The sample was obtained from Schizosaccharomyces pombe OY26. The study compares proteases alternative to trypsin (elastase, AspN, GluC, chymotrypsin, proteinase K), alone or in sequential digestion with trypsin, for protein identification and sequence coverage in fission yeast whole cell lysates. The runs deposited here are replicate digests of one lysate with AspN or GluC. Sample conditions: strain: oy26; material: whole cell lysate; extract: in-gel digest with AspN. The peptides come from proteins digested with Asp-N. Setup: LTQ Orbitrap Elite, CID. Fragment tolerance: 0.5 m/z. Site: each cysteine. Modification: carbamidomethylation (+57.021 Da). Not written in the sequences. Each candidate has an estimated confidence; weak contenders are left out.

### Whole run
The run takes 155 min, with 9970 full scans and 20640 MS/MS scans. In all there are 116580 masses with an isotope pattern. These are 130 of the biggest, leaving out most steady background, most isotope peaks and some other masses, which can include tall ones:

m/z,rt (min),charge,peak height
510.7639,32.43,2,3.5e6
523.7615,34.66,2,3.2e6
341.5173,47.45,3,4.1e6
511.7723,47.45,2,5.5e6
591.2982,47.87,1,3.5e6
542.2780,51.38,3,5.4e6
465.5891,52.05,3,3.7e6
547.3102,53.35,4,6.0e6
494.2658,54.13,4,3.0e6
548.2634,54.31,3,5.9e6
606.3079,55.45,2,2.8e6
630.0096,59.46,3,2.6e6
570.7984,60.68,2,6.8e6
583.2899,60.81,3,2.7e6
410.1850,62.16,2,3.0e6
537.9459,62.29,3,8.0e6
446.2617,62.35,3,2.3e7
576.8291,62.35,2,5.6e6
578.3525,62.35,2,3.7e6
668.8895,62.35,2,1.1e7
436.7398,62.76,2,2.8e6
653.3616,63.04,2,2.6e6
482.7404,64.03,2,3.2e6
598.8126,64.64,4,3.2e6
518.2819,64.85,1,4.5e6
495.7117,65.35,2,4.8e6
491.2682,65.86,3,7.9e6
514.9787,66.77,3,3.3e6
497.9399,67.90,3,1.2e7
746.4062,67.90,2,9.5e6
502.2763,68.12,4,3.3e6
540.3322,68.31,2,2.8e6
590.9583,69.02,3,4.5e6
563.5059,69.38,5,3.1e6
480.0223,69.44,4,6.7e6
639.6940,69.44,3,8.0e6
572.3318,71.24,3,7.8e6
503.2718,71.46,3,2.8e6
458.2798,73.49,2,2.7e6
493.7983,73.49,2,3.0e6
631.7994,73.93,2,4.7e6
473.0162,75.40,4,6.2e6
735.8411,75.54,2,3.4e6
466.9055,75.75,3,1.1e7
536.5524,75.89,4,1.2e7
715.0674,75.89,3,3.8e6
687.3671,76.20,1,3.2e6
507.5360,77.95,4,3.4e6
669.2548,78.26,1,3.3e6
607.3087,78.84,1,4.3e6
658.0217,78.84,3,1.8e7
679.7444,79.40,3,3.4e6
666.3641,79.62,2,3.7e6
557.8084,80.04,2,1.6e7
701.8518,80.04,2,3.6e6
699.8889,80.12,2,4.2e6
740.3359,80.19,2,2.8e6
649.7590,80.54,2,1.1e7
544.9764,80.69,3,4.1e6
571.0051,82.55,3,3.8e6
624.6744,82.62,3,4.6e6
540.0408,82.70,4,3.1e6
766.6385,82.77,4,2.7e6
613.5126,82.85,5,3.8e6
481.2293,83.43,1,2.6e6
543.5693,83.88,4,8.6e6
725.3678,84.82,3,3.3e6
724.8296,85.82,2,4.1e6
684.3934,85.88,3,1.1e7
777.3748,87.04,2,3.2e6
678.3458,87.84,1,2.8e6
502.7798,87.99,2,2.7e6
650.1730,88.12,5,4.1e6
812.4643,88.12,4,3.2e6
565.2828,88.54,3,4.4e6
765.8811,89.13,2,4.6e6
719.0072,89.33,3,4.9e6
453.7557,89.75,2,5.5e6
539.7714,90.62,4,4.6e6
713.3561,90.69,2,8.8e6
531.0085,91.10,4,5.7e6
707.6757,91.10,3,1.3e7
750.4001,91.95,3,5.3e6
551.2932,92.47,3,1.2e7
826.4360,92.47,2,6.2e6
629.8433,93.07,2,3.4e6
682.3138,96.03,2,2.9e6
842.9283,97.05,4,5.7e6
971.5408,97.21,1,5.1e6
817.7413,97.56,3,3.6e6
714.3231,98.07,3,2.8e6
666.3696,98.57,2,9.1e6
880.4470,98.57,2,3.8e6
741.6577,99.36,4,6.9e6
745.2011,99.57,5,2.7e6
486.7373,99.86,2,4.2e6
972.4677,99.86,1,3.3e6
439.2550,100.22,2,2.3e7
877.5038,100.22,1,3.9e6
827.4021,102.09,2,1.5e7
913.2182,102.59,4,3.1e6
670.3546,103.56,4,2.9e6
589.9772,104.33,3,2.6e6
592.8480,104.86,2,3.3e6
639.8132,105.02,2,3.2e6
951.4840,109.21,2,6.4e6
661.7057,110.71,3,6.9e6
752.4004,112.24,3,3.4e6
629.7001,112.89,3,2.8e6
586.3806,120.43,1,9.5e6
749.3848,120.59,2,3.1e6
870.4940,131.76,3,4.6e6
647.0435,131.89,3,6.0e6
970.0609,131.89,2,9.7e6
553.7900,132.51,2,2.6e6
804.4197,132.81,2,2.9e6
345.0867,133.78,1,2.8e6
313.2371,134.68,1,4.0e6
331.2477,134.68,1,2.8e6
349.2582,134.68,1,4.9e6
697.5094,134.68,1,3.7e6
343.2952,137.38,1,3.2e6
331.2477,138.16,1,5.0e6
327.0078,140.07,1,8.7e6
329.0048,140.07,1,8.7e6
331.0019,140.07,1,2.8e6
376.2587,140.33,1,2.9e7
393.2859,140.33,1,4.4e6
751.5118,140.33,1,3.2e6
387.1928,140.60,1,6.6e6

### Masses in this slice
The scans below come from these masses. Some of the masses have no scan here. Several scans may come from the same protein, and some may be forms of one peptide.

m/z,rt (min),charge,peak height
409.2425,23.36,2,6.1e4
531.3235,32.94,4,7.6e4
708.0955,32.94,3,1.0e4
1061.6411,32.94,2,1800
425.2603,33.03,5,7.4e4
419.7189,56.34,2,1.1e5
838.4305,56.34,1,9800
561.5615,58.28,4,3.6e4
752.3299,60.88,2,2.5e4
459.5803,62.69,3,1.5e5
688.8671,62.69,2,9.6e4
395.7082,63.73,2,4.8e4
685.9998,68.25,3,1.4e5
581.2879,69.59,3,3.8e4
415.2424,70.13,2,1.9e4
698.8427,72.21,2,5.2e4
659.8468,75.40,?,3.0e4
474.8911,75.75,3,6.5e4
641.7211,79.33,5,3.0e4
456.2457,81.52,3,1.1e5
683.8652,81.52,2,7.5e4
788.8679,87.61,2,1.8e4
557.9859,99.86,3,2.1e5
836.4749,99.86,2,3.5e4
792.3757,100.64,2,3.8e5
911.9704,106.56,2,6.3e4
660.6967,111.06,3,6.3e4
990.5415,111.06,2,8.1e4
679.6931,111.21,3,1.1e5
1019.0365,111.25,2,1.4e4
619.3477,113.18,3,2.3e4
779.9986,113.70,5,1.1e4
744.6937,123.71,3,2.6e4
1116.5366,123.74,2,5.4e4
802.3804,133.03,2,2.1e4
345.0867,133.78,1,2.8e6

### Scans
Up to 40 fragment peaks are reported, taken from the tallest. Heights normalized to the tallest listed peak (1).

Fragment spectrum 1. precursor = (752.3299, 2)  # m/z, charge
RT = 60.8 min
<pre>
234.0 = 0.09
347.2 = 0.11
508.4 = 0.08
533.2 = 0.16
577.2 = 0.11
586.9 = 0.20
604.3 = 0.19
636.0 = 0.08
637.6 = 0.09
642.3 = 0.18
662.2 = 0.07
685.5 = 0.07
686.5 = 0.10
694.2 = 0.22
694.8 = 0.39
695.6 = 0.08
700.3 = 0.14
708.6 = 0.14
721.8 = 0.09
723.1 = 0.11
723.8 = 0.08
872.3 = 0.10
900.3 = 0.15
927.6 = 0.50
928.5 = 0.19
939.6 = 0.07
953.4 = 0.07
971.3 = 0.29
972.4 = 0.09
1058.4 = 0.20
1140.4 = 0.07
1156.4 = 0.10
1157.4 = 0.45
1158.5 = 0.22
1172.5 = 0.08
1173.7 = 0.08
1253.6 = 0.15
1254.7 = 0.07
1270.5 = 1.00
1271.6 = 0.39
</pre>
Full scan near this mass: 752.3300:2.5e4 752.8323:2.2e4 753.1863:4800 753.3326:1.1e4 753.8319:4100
Assignment: DSENMGEHAWLKS - 99%
Source protein: Probable eukaryotic translation initiation factor 2 subunit beta (tif212, P56329)
Interpreted peaks: 234.0 y2 | 347.2 y3 | 533.2 y4 | 577.2 b5 | 586.9 y10++ | 604.3 y5 | 636.0 b11++ | 642.3 y11-H2O++ | 694.8 y12++ | 872.3 a8 | 900.3 b8 | 927.6 y8 | 928.5 y8 13C | 953.4 b9-H2O | 971.3 b9 | 972.4 b9 13C | 1058.4 y9 | 1140.4 b10-NH3 | 1157.4 b10 | 1158.5 b10 13C | 1172.5 y10 | 1253.6 b11-NH3 | 1254.7 b11-NH3 13C | 1270.5 b11 | 1271.6 b11 13C

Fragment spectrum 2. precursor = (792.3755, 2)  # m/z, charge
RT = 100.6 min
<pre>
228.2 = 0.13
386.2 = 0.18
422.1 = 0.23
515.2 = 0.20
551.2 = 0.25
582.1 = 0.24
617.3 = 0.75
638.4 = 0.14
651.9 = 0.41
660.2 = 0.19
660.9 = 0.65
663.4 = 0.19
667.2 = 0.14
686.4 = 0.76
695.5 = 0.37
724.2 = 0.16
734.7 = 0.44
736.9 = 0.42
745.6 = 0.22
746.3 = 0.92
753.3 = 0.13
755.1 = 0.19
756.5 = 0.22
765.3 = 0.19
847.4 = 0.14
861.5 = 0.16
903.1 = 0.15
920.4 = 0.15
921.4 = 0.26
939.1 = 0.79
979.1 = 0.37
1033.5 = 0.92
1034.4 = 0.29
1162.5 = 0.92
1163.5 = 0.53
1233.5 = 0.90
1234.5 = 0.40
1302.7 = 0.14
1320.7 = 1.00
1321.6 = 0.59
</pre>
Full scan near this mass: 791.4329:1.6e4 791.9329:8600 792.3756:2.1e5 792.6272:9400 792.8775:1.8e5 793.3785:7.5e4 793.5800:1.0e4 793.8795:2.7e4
Assignment: DLSAFEKELEASSTG - 99%
Source protein: Probable eukaryotic translation initiation factor 2 subunit beta (tif212, P56329)
Interpreted peaks: 422.1 y5 | 551.2 y6 | 617.3 b11++ | 660.9 b12++ | 663.4 b6 | 734.7 y14++ | 755.1 b14++ | 920.4 b8 | 921.4 y9 | 1033.5 b9 | 1034.4 b9 13C | 1162.5 b10 | 1163.5 b10 13C | 1233.5 b11 | 1234.5 b11 13C | 1302.7 b12-H2O | 1320.7 b12 | 1321.6 b12 13C

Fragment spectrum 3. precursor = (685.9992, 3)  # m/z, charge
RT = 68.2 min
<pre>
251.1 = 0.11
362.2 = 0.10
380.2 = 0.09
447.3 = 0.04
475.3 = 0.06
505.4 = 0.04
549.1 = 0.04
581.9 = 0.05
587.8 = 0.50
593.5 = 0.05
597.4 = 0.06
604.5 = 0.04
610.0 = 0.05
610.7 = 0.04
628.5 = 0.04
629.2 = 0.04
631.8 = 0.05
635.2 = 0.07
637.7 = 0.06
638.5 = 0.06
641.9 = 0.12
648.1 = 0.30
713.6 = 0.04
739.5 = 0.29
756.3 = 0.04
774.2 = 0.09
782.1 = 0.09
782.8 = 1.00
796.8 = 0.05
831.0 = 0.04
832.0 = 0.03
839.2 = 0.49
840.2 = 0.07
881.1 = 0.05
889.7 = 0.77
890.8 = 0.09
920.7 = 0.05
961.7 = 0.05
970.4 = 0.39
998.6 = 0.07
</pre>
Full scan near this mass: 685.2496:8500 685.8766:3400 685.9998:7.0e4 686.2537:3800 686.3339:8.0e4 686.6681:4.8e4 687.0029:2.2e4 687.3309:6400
Assignment: DYTLSSNGPQSKCIKCVV - 99%
Source protein: 2-isopropylmalate synthase (leu3, O59736)
Interpreted peaks: 251.1 a2 | 362.2 b3-H2O | 380.2 b3 | 475.3 b4-H2O | 505.4 y4 | 610.0 y10++ | 638.5 y11++ | 641.9 y17-H2O+++ | 648.1 y17+++ | 774.2 y14-NH3++ | 782.8 y14++ | 839.2 y15++ | 889.7 y16++ | 970.4 b17++

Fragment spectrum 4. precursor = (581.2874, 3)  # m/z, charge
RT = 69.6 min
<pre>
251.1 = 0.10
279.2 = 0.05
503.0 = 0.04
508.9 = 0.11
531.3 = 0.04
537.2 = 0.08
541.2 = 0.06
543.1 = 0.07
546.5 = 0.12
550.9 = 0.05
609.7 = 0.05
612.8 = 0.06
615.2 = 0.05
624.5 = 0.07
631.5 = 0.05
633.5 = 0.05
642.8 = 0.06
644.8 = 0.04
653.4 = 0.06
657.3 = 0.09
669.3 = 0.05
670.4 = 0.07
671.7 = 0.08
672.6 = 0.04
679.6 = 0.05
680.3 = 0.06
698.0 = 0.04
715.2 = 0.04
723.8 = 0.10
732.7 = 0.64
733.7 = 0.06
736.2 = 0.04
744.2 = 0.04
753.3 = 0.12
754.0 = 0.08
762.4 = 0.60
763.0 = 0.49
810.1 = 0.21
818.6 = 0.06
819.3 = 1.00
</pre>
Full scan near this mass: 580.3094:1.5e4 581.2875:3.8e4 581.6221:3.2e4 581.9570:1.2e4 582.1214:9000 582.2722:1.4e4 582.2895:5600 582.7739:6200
Assignment: DYSDTKGKELSIGEIS - 90%
Source protein: 2-isopropylmalate synthase (leu3, O59736)
Interpreted peaks: 251.1 a2 | 279.2 b2 | 508.9 b14+++ | 546.5 b15+++ | 612.8 b11++ | 631.5 y12++ | 669.3 b12++ | 698.0 b13++ | 723.8 y14-NH3++ or y14-H2O++ | 732.7 y14++ | 753.3 b14-H2O++ | 762.4 b14++ | 810.1 b15-H2O++ | 819.3 b15++

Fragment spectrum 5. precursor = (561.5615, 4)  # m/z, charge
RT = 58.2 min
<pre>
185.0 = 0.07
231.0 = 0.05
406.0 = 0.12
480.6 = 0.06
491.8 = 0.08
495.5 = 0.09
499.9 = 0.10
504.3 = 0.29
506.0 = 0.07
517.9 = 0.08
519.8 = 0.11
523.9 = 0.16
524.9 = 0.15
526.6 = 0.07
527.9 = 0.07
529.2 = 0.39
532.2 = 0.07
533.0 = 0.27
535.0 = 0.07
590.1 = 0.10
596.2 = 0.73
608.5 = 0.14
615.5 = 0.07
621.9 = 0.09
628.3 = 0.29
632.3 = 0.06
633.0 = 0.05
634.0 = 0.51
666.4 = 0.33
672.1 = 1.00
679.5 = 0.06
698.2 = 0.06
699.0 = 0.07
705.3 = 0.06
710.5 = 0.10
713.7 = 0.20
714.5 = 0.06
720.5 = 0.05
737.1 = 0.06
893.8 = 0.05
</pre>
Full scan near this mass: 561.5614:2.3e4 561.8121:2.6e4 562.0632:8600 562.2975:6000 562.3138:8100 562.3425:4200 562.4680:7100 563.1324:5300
Assignment: DDNLTLVKEVRIKEEKAKD - 99%
Source protein: Putative nucleosome assembly protein C36B7.08c (SPBC36B7.08c, Q9HGN2)
Interpreted peaks: 231.0 b2 | 406.0 y10+++ | 491.8 y12+++ | 590.1 y5 or y15-H2O+++ | 596.2 y15+++ | 608.5 y10++ | 634.0 y16+++ | 672.1 y17+++ or b6 | 699.0 b12++ | 710.5 y18+++ | 737.1 y12++ | 893.8 y15++

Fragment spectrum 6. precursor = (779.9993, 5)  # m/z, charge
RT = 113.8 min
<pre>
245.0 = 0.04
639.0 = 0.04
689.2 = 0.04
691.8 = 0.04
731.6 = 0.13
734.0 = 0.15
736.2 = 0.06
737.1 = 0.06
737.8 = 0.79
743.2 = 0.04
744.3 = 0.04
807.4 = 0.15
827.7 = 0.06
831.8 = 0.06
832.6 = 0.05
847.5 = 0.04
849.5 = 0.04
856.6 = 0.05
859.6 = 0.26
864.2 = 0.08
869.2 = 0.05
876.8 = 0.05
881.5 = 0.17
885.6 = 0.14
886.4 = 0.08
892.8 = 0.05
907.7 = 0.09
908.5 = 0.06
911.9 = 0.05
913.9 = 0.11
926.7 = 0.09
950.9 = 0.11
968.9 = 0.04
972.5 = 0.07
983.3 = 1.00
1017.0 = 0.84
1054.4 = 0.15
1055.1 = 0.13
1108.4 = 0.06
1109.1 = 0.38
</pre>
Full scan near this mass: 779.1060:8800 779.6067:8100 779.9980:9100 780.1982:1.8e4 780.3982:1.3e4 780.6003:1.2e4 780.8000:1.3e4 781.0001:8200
Assignment: DEISQYITPEDSVLLEKLENIYVERFNEKEPR - 90%
Source protein: Putative nucleosome assembly protein C36B7.08c (SPBC36B7.08c, Q9HGN2)
Interpreted peaks: 245.0 b2 | 734.0 y11++ | 736.2 b6 | 807.4 y19+++ | 847.5 y13++ | 849.5 b7 | 907.7 y22+++ | 911.9 y14++ | 950.9 y23+++ | 983.3 y24+++ | 1017.0 y25+++ | 1054.4 y26+++

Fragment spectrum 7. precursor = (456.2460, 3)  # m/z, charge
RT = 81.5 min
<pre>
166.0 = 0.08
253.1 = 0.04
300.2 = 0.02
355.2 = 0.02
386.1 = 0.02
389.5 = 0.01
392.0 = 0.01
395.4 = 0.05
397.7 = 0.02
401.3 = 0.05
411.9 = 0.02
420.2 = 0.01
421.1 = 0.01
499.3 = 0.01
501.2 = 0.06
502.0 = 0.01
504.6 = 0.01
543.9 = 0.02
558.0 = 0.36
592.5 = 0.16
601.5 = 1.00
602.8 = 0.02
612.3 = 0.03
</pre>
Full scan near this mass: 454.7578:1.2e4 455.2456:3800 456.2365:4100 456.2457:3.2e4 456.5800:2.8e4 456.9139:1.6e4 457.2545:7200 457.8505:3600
Assignment: DALRRQFNISF - 99%
Source protein: 2-isopropylmalate synthase (leu3, O59736)
Interpreted peaks: 166.0 y1 | 253.1 y2 | 300.2 b3 | 401.3 b10+++ | 501.2 b8++ | 558.0 b9++ | 592.5 b10-H2O++ | 601.5 b10++ | 612.3 b5

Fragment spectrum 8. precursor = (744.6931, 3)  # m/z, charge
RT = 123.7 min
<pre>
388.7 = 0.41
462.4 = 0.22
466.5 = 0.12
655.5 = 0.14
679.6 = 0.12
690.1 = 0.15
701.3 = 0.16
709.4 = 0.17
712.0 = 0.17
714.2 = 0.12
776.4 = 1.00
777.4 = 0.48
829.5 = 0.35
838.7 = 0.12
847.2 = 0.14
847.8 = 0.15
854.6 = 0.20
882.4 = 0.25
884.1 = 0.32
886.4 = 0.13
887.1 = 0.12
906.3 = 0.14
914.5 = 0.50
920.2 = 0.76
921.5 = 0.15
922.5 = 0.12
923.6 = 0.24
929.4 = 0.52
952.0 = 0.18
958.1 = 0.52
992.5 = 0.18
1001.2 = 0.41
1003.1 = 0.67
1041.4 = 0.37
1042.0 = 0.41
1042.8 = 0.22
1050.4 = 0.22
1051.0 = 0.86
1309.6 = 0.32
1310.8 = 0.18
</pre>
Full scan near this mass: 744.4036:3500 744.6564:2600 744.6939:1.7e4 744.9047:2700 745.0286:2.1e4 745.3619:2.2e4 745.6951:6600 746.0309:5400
Assignment: DLFYTTYYLEFPGRFSVN - 90%
Source protein: 2-isopropylmalate synthase (leu3, O59736)
Interpreted peaks: 388.7 y7++ | 462.4 y8++ | 466.5 y4 | 655.5 b10++ | 679.6 y6 | 776.4 y7 | 847.8 y14++ | 884.1 b14++ | 886.4 b7-H2O | 923.6 y8 | 929.4 y15++ | 1001.2 b16++ | 1309.6 b10

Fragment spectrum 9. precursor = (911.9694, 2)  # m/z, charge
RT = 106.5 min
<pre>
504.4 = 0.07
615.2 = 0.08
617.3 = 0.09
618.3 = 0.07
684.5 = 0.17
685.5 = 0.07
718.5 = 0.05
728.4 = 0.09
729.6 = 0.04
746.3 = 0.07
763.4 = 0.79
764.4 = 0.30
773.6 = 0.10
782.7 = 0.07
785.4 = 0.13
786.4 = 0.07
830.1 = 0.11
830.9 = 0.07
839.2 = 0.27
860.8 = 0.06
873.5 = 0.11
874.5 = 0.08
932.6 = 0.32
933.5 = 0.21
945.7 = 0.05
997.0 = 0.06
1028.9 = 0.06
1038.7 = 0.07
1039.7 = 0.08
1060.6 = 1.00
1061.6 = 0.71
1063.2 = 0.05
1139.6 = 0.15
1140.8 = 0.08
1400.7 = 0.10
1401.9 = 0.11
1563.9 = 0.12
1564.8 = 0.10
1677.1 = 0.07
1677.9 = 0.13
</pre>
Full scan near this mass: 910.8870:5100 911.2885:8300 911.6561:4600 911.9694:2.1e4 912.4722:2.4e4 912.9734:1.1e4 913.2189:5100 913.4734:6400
Assignment: DVRISLTFQPNEYLQ - 99%
Source protein: Putative nucleosome assembly protein C36B7.08c (SPBC36B7.08c, Q9HGN2)
Interpreted peaks: 684.5 b6 | 685.5 b6 13C | 746.3 y6-NH3 | 763.4 y6 | 764.4 y6 13C | 782.7 b13++ | 785.4 b7 | 786.4 b7 13C | 830.1 b14-H2O++ | 839.2 b14++ | 873.5 y7-H2O | 932.6 b8 | 933.5 b8 13C | 1038.7 y8 | 1060.6 b9 | 1061.6 b9 13C | 1139.6 y9 | 1400.7 b12 | 1563.9 b13 | 1564.8 b13 13C | 1677.1 b14

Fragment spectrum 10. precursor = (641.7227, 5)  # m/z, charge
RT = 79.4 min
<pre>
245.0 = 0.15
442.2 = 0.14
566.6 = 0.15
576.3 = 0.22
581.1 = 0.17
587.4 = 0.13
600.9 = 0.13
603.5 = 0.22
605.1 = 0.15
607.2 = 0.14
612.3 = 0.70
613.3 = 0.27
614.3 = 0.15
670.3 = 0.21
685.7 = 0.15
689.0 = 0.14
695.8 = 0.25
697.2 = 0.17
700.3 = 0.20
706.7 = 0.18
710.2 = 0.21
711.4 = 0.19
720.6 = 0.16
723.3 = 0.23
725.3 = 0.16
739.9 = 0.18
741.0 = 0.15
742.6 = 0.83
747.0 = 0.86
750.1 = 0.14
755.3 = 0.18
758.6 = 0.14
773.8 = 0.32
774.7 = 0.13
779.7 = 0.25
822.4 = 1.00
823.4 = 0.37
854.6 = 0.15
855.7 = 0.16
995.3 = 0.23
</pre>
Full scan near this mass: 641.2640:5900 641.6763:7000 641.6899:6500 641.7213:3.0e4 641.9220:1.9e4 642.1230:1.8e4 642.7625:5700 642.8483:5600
Assignment: not identified

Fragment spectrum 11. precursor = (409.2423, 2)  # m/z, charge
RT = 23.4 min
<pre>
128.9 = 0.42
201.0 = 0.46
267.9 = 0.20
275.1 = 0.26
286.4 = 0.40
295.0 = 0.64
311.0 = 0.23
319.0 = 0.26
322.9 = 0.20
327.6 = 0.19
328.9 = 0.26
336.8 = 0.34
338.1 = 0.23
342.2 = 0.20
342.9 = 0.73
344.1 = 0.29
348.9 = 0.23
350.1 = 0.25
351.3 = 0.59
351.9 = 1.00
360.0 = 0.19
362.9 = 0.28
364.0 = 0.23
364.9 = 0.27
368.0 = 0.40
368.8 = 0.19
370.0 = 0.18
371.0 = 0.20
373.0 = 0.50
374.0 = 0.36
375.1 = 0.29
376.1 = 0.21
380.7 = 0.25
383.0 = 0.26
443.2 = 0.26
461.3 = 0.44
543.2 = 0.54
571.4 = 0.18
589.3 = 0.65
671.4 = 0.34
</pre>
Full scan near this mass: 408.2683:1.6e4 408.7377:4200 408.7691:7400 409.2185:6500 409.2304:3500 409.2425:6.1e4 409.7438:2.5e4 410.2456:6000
Assignment: DIKGEKK - 90%
Source protein: 2-isopropylmalate synthase (leu3, O59736) (or a close relative)
Interpreted peaks: 201.0 a2 | 275.1 y2 | 351.9 y6++ | 443.2 y4-H2O | 461.3 y4 | 543.2 b5 | 589.3 y5 | 671.4 b6

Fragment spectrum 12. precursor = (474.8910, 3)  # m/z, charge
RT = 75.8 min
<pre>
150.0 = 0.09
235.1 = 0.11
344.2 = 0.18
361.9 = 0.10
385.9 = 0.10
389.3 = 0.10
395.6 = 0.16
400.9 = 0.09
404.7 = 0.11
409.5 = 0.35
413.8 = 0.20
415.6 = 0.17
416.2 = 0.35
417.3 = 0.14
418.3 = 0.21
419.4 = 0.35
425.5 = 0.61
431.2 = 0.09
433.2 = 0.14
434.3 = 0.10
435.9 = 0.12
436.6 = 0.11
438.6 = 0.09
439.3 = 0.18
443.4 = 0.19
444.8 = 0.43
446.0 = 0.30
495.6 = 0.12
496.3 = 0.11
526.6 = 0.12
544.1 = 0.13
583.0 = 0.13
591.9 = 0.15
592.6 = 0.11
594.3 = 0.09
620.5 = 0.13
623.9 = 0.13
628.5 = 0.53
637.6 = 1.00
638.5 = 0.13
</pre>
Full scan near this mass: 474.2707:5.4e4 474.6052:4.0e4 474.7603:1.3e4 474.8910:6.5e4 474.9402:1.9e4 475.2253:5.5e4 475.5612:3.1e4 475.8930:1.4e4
Assignment: unassigned

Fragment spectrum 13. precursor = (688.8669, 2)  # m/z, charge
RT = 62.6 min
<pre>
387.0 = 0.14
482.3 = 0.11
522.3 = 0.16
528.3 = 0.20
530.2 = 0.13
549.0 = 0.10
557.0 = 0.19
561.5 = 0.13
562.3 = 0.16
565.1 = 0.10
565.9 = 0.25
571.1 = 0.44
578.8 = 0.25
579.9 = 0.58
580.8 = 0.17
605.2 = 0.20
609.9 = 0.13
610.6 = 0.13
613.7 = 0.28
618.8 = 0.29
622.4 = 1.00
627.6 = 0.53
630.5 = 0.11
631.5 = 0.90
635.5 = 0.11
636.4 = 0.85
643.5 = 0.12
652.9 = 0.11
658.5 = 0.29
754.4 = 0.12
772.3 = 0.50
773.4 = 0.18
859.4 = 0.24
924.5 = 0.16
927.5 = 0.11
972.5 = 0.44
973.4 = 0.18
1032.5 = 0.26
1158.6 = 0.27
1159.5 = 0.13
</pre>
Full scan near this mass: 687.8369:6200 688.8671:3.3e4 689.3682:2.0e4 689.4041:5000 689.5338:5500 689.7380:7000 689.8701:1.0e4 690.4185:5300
Relative to scan 4, the neutral mass is about 365.12 Da lighter. Recurring here: that scan's y12++. Moved by the same mass, divided by the ion's charge: scan 4's b14++ to 579.9 (b11++ here), b15++ to 636.4 (b12++ here).
Assignment: DTKGKELSIGEIS - 99%
Source protein: 2-isopropylmalate synthase (leu3, O59736)
Interpreted peaks: 530.2 b5 | 579.9 b11++ | 605.2 y6 | 622.4 y12-H2O++ | 631.5 y12++ | 636.4 b12++ | 754.4 b7-H2O | 772.3 b7 | 773.4 b7 13C | 859.4 b8 | 972.5 b9 | 973.4 b9 13C | 1032.5 y10 | 1158.6 b11 | 1159.5 b11 13C

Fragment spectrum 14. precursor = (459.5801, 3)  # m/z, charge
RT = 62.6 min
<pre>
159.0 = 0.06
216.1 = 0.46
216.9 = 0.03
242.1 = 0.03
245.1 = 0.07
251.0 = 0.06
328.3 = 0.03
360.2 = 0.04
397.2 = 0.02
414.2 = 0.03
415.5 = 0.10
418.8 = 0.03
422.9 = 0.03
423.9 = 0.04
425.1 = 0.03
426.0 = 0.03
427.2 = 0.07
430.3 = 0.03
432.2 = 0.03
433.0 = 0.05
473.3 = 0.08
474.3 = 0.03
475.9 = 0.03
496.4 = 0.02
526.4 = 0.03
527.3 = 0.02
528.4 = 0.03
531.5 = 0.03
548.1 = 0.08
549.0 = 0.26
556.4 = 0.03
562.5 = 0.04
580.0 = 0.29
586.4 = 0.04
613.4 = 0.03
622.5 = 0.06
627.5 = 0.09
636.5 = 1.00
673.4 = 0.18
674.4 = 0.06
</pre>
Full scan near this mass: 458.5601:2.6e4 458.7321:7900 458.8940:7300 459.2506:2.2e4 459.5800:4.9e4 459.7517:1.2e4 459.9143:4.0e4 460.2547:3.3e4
Relative to scan 4, this peptide measures about 365.12 Da lighter. Moved by the same mass, divided by the ion's charge: that scan's b11++ to 430.3 (b8++ here), b14++ to 580.0 (b11++ here), b15++ to 636.5 (b12++ here).
Assignment: DTKGKELSIGEIS - 85%
Source protein: 2-isopropylmalate synthase (leu3, O59736)
Interpreted peaks: 415.5 y12-H2O+++ or y8-H2O++ | 430.3 b8++ | 580.0 b11++ | 627.5 b12-H2O++ | 636.5 b12++

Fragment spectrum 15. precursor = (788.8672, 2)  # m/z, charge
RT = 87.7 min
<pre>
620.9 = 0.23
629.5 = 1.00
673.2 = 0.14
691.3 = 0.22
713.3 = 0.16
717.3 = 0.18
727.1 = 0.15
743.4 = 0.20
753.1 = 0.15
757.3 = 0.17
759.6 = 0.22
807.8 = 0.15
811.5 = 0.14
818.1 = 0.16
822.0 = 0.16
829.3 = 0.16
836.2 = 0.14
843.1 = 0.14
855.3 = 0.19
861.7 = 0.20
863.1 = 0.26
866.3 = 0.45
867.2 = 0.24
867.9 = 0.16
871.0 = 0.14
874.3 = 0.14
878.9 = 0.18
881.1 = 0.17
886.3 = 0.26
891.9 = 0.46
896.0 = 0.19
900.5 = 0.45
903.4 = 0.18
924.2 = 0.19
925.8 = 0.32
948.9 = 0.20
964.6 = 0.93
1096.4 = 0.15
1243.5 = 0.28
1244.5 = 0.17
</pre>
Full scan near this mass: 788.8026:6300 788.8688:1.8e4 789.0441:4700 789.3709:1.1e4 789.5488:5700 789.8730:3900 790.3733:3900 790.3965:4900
Assignment: DGFPEKPDPLFSNN - 90%
Source protein: Nuclear protein localization protein 4 (npl4, Q9P780)
Interpreted peaks: 629.5 y11++ | 673.2 y6-H2O | 691.3 y6 | 886.3 b8 | 903.4 y8 | 1096.4 b10 | 1243.5 b11 | 1244.5 b11 13C

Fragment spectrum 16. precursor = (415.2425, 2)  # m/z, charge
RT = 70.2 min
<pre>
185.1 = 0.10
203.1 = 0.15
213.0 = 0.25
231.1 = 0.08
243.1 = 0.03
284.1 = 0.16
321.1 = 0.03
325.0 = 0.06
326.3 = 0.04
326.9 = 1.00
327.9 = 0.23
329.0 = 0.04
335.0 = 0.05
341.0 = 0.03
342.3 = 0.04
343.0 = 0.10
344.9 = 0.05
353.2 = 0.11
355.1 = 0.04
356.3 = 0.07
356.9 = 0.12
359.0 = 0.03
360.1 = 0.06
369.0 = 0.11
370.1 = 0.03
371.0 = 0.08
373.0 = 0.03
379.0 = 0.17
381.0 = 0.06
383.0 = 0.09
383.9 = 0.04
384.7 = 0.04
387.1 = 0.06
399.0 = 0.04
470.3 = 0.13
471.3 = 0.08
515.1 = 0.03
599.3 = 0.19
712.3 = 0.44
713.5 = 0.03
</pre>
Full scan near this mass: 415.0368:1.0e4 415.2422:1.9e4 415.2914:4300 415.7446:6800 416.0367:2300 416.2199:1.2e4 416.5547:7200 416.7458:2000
Assignment: DRVVELV - 70%
Source protein: Vacuolar protein sorting-associated protein 74 (vps74, O14205), if the peptide is right
Interpreted peaks: 213.0 y2-H2O | 231.1 y2 | 342.3 y3-H2O | 343.0 a3 | 353.2 b3-H2O | 360.1 y3 | 371.0 b3 | 470.3 b4 | 599.3 b5 | 712.3 b6

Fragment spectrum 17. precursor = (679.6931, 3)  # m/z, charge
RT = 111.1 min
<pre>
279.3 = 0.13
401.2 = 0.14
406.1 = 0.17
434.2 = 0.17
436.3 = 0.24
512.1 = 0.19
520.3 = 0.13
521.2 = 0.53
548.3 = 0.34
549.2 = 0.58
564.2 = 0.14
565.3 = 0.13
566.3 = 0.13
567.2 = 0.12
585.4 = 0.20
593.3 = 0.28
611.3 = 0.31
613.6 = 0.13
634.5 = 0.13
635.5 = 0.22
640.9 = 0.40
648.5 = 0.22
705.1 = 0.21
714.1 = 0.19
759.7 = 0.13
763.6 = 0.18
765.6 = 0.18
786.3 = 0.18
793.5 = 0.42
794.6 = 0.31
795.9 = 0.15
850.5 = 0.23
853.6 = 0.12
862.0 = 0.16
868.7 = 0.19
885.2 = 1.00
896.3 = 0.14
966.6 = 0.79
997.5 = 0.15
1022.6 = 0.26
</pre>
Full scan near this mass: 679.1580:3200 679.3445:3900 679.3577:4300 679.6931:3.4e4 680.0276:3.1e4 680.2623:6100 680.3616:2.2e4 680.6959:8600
Assignment: DLPRALQVEFGSIVKDYS - 90%
Source protein: 2-isopropylmalate synthase (leu3, O59736)
Interpreted peaks: 512.1 y4 or b9++ | 585.4 b10++ | 593.3 y5-H2O | 611.3 y5 | 648.5 b12-H2O++ or b6-H2O | 705.1 b13-H2O++ | 714.1 b13++ | 763.6 b14++ | 793.5 y7-H2O | 850.5 y8-H2O | 868.7 y8 | 885.2 b16++ | 966.6 b17++ | 1022.6 b9

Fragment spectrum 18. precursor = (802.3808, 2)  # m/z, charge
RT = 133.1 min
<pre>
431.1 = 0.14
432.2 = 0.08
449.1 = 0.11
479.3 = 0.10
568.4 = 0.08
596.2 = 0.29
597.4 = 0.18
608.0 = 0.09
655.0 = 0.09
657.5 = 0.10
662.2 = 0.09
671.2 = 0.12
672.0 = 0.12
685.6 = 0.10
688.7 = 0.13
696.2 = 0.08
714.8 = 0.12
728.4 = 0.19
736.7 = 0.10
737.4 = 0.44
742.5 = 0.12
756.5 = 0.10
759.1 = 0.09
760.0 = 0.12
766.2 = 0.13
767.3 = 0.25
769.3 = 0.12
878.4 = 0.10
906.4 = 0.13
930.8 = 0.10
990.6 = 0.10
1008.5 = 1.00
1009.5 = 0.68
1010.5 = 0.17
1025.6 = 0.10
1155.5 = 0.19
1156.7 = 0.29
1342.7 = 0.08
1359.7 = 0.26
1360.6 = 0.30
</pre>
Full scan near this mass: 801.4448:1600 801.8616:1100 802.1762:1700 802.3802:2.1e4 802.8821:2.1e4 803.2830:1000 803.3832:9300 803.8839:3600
Assignment: DVSFFPTDDTSFLL - 90%
Source protein: Uncharacterized transcriptional regulatory protein C3C7.04 (SPAC3C7.04, O14130)
Interpreted peaks: 431.1 b4-H2O | 449.1 b4 | 479.3 y4 | 596.2 b5 | 1008.5 y9 | 1009.5 y9 13C | 1155.5 y10

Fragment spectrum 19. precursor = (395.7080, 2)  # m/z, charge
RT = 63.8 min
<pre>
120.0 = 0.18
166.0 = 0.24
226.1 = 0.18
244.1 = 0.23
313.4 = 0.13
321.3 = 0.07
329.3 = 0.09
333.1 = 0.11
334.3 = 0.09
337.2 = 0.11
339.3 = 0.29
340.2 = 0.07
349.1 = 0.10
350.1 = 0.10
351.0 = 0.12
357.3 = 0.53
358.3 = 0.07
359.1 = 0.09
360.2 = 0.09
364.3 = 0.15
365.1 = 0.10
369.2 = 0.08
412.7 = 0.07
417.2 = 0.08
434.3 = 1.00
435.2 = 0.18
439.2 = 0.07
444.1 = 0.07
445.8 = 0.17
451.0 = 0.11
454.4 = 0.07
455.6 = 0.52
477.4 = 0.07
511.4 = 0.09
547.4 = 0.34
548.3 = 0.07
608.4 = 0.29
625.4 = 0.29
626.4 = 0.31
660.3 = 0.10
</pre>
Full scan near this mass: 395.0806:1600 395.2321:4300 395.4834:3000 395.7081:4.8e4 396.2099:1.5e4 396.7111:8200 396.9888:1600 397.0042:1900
Assignment: DKLPGNF - 98%
Source protein: N-acetyltransferase ats1 (ats1, P79081)
Interpreted peaks: 120.0 imm(F) | 166.0 y1 | 226.1 b2-H2O | 244.1 b2 | 313.4 b6++ | 329.3 a3 | 337.2 y3 | 339.3 b3-H2O | 357.3 b3 | 358.3 b3 13C | 417.2 y4-NH3 | 434.3 y4 | 435.2 y4 13C | 454.4 b4 | 511.4 b5 | 547.4 y5 | 548.3 y5 13C | 608.4 b6-NH3 | 625.4 b6

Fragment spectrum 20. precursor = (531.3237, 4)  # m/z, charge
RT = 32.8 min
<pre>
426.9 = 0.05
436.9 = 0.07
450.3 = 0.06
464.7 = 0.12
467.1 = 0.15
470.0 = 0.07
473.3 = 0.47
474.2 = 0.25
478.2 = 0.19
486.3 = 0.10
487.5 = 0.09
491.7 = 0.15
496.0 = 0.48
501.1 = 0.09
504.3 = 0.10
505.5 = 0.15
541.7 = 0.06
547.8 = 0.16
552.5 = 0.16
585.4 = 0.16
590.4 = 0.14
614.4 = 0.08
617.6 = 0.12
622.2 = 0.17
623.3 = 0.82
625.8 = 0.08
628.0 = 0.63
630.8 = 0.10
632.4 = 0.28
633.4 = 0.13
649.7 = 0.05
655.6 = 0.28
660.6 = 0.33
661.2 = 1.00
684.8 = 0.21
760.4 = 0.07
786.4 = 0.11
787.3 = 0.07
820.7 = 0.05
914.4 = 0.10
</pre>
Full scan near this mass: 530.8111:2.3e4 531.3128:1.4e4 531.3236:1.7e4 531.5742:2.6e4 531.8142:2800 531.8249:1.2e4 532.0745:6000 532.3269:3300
Assignment: AAINIVKKRTKPFKRHQS - 90%; LRSLDKSLYLLVKKSKSSG - 5%
Source protein: Large ribosomal subunit protein eL32B (rpl3201, O42935)
Interpreted peaks, taking the likeliest candidate: 450.3 y7++ | 623.3 y15+++ | 661.2 b12++ | 684.8 y17+++

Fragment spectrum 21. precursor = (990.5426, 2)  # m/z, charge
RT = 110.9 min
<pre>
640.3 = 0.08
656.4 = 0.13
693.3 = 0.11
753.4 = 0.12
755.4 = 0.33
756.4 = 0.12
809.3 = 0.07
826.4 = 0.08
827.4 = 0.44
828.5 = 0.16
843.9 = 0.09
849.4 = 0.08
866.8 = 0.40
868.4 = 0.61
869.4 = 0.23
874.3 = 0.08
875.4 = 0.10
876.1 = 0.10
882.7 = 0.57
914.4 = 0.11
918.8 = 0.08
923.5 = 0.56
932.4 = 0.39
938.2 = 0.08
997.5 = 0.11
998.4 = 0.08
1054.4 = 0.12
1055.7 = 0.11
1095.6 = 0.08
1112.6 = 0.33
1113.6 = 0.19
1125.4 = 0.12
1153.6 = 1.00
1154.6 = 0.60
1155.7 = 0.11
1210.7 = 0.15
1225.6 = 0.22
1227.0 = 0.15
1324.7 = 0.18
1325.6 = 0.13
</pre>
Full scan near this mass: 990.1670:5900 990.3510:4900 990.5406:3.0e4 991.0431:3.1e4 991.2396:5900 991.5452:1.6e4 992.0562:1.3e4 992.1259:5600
Assignment: DTPSRVVIEGVGNGPLSALV - 99%
Source protein: 2-isopropylmalate synthase (leu3, O59736)
Interpreted peaks: 656.4 y7 or b6 | 753.4 y8-NH3 | 755.4 b7 | 756.4 b7 13C | 809.3 y9-H2O | 827.4 y9 | 828.5 y9 13C | 868.4 b8 | 869.4 b8 13C | 875.4 b18++ | 882.7 y18++ | 997.5 b9 | 998.4 b9 13C | 1054.4 b10 | 1112.6 y12 | 1113.6 y12 13C | 1153.6 b11 | 1154.6 b11 13C | 1210.7 b12 | 1225.6 y13 | 1324.7 y14 or b13

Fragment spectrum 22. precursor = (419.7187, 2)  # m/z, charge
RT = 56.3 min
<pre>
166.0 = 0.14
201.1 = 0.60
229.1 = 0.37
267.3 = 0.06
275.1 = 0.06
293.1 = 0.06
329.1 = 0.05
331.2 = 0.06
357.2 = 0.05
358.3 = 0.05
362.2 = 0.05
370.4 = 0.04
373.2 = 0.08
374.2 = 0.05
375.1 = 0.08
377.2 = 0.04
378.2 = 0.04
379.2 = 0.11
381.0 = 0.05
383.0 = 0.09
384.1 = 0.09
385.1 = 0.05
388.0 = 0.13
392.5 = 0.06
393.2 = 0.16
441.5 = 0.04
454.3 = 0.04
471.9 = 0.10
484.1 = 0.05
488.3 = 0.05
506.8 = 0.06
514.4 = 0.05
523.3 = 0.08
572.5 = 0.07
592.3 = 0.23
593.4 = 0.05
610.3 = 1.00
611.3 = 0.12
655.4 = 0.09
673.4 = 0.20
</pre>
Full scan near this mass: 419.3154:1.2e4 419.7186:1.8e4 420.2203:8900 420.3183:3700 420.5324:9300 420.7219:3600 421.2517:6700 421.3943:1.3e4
Assignment: DLSKQTF - 99%
Source protein: Probable eukaryotic translation initiation factor 2 subunit beta (tif212, P56329)
Interpreted peaks: 166.0 y1 | 201.1 a2 | 229.1 b2 | 267.3 y2 | 377.2 y3-H2O | 378.2 y3-NH3 | 523.3 y4 | 592.3 y5-H2O | 610.3 y5 | 611.3 y5 13C | 655.4 b6-H2O | 673.4 b6

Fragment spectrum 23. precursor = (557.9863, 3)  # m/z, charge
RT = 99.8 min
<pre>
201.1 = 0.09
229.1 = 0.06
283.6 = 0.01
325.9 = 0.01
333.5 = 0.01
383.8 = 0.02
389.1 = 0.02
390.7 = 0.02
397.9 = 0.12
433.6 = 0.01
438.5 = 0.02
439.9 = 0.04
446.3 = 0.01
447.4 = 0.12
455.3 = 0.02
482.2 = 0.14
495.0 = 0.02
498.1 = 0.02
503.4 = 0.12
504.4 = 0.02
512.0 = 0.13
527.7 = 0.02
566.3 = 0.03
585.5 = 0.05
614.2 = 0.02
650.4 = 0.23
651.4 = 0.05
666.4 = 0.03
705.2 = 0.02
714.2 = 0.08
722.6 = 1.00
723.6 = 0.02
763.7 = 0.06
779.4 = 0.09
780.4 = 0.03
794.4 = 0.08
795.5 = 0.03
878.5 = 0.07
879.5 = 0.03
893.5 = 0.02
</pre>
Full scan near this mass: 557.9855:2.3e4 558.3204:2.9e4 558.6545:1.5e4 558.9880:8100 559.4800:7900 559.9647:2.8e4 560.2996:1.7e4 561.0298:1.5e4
Assignment: DLPRALQVEFGSIVK - 99%
Source protein: 2-isopropylmalate synthase (leu3, O59736)
Interpreted peaks: 201.1 a2 | 397.9 b7++ | 439.9 y8++ | 446.3 y4 | 447.4 b8++ | 482.2 b4 or y13+++ | 503.4 y5 | 504.4 y5 13C | 512.0 b9++ | 585.5 b10++ | 650.4 y6 | 651.4 y6 13C | 666.4 b6 | 722.6 y13++ | 779.4 y7 | 780.4 y7 13C | 794.4 b7 | 795.5 b7 13C | 878.5 y8 | 879.5 y8 13C | 893.5 b8

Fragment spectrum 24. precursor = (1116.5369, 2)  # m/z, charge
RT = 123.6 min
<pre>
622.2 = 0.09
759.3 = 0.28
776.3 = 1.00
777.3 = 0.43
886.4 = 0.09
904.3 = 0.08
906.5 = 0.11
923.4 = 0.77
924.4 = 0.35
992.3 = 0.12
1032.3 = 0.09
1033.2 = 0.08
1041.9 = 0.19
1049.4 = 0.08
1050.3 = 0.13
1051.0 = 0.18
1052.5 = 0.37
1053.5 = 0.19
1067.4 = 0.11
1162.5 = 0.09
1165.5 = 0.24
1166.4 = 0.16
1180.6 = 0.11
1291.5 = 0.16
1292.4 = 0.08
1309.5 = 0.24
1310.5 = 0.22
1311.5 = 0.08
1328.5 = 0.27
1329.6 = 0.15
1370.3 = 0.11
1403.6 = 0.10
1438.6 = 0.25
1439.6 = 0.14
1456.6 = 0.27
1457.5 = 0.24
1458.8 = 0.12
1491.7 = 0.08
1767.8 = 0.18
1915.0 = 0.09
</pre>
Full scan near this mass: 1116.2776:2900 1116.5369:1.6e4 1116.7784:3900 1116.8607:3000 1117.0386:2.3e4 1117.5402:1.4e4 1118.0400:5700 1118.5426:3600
Same neutral mass as scan 8, at another charge and at about the same time. Shared peaks include scan 8's b10, y7 and y8.
Assignment: DLFYTTYYLEFPGRFSVN - 90%
Source protein: 2-isopropylmalate synthase (leu3, O59736)
Interpreted peaks: 622.2 y5 or b5-H2O | 759.3 y7-NH3 | 776.3 y7 | 777.3 y7 13C | 886.4 b7-H2O | 904.3 b7 | 923.4 y8 | 924.4 y8 13C | 1049.4 b8-H2O | 1052.5 y9 | 1053.5 y9 13C | 1067.4 b8 | 1162.5 b9-H2O | 1165.5 y10 | 1166.4 y10 13C | 1180.6 b9 | 1291.5 b10-H2O | 1292.4 b10-H2O 13C | 1309.5 b10 | 1310.5 b10 13C | 1328.5 y11 | 1329.6 y11 13C | 1438.6 b11-H2O | 1439.6 b11-H2O 13C | 1456.6 b11 | 1457.5 b11 13C | 1491.7 y12

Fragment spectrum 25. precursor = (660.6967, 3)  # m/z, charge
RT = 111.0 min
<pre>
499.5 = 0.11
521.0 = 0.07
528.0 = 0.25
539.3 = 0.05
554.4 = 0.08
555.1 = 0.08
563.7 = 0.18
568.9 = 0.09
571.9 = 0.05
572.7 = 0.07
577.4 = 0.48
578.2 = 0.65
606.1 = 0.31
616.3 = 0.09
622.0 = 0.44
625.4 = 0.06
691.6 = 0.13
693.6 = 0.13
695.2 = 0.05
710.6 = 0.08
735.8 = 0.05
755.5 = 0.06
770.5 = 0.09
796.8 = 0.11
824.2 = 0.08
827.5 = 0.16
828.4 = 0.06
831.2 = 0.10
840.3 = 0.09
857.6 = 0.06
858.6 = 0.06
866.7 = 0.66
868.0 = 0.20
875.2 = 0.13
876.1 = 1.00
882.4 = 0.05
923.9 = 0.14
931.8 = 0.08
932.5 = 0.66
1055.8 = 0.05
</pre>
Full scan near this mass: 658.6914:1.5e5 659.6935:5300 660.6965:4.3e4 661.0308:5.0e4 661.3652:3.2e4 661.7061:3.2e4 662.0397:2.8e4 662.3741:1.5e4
The same neutral mass as scan 21, in a different charge state and at about the same time. Recurring here: that scan's b7, y9 and y18++.
Assignment: DTPSRVVIEGVGNGPLSALV - 99%
Source protein: 2-isopropylmalate synthase (leu3, O59736)
Interpreted peaks: 499.5 b9++ | 528.0 b10++ | 539.3 b5-H2O | 577.4 b11++ | 606.1 b12++ | 691.6 b14++ | 755.5 b7 | 770.5 y8 | 796.8 b16++ | 827.5 y9 | 828.4 y9 13C | 831.2 b17-H2O++ | 840.3 b17++ | 866.7 b18-H2O++ | 882.4 y18++

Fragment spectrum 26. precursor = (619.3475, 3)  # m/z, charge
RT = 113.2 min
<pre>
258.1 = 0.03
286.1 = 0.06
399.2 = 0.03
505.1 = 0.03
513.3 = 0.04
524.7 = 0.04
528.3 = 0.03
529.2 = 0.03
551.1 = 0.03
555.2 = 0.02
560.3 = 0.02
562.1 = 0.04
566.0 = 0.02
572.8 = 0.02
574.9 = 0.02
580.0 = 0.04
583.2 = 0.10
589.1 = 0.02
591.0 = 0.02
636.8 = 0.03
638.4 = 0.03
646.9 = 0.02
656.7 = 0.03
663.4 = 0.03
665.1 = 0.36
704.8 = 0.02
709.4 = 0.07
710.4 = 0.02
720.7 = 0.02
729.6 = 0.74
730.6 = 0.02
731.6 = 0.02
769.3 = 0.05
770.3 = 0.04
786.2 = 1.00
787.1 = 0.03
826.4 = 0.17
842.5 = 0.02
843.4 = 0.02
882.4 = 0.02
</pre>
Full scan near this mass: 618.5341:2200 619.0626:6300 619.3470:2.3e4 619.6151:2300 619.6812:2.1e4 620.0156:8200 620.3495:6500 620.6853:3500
Assignment: DGLLEGLAWLSQNAKLK - 90%
Source protein: ADP-ribosylation factor 6 (arf6, Q9Y7Z2)
Interpreted peaks: 258.1 a3 | 286.1 b3 | 399.2 b4 | 528.3 b5 | 580.0 y10++ | 665.1 y12++ | 729.6 y13++ | 769.3 b8 | 786.2 y14++ | 842.5 y15++

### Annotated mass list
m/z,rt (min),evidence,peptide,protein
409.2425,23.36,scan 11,DIKGEKK,leu3 (or a close relative)
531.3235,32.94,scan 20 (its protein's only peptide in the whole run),AAINIVKKRTKPFKRHQS,rpl3201 (rests on one peptide)
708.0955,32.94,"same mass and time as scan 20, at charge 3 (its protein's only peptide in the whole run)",AAINIVKKRTKPFKRHQS,rpl3201 (rests on one peptide)
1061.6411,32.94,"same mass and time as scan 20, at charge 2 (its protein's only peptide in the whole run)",AAINIVKKRTKPFKRHQS,rpl3201 (rests on one peptide)
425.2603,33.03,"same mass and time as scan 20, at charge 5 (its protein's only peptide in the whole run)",AAINIVKKRTKPFKRHQS,rpl3201 (rests on one peptide)
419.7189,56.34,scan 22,DLSKQTF,tif212
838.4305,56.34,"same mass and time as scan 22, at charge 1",DLSKQTF,tif212
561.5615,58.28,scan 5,DDNLTLVKEVRIKEEKAKD,SPBC36B7.08c
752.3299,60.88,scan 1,DSENMGEHAWLKS,tif212
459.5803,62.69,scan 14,DTKGKELSIGEIS,leu3
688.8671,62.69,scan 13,DTKGKELSIGEIS,leu3
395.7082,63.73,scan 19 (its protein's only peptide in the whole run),DKLPGNF,ats1 (rests on one peptide)
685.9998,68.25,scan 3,DYTLSSNGPQSKCIKCVV,leu3
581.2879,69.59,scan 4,DYSDTKGKELSIGEIS,leu3
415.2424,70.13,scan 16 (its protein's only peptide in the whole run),DRVVELV (uncertain),"vps74, if the peptide is right (rests on one peptide)"
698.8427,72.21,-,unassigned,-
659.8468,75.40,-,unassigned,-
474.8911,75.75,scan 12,unassigned,-
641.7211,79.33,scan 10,unassigned,-
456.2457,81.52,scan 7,DALRRQFNISF,leu3
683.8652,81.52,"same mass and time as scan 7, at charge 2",DALRRQFNISF,leu3
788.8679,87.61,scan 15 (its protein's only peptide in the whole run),DGFPEKPDPLFSNN,npl4 (rests on one peptide)
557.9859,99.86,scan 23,DLPRALQVEFGSIVK,leu3
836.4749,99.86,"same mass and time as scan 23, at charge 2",DLPRALQVEFGSIVK,leu3
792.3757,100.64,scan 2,DLSAFEKELEASSTG,tif212
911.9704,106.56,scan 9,DVRISLTFQPNEYLQ,SPBC36B7.08c
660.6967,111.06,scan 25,DTPSRVVIEGVGNGPLSALV,leu3
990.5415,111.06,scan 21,DTPSRVVIEGVGNGPLSALV,leu3
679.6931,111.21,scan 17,DLPRALQVEFGSIVKDYS,leu3
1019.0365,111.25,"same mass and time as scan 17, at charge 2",DLPRALQVEFGSIVKDYS,leu3
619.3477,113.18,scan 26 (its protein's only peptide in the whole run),DGLLEGLAWLSQNAKLK,arf6 (rests on one peptide)
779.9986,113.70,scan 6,DEISQYITPEDSVLLEKLENIYVERFNEKEPR,SPBC36B7.08c
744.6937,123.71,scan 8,DLFYTTYYLEFPGRFSVN,leu3
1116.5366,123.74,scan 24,DLFYTTYYLEFPGRFSVN,leu3
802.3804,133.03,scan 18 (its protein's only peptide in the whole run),DVSFFPTDDTSFLL,SPAC3C7.04 (rests on one peptide)
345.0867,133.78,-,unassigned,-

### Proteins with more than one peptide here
- Scans 1, 2 and 22: 3 peptides of Probable eukaryotic translation initiation factor 2 subunit beta (tif212, P56329). These scans cover residues 126-140 and 145-164 of its 321 residues.
- Scans 3, 4, 7, 8, 11, 13, 14, 17, 21, 23, 24 and 25: 9 peptides of 2-isopropylmalate synthase (leu3, O59736). These scans cover residues 419-523 of its 584 residues. 1 of the peptides could also come from a close relative.
- Scans 5, 6 and 9: 3 peptides of Putative nucleosome assembly protein C36B7.08c (SPBC36B7.08c, Q9HGN2). These scans cover residues 59-124 of its 244 residues.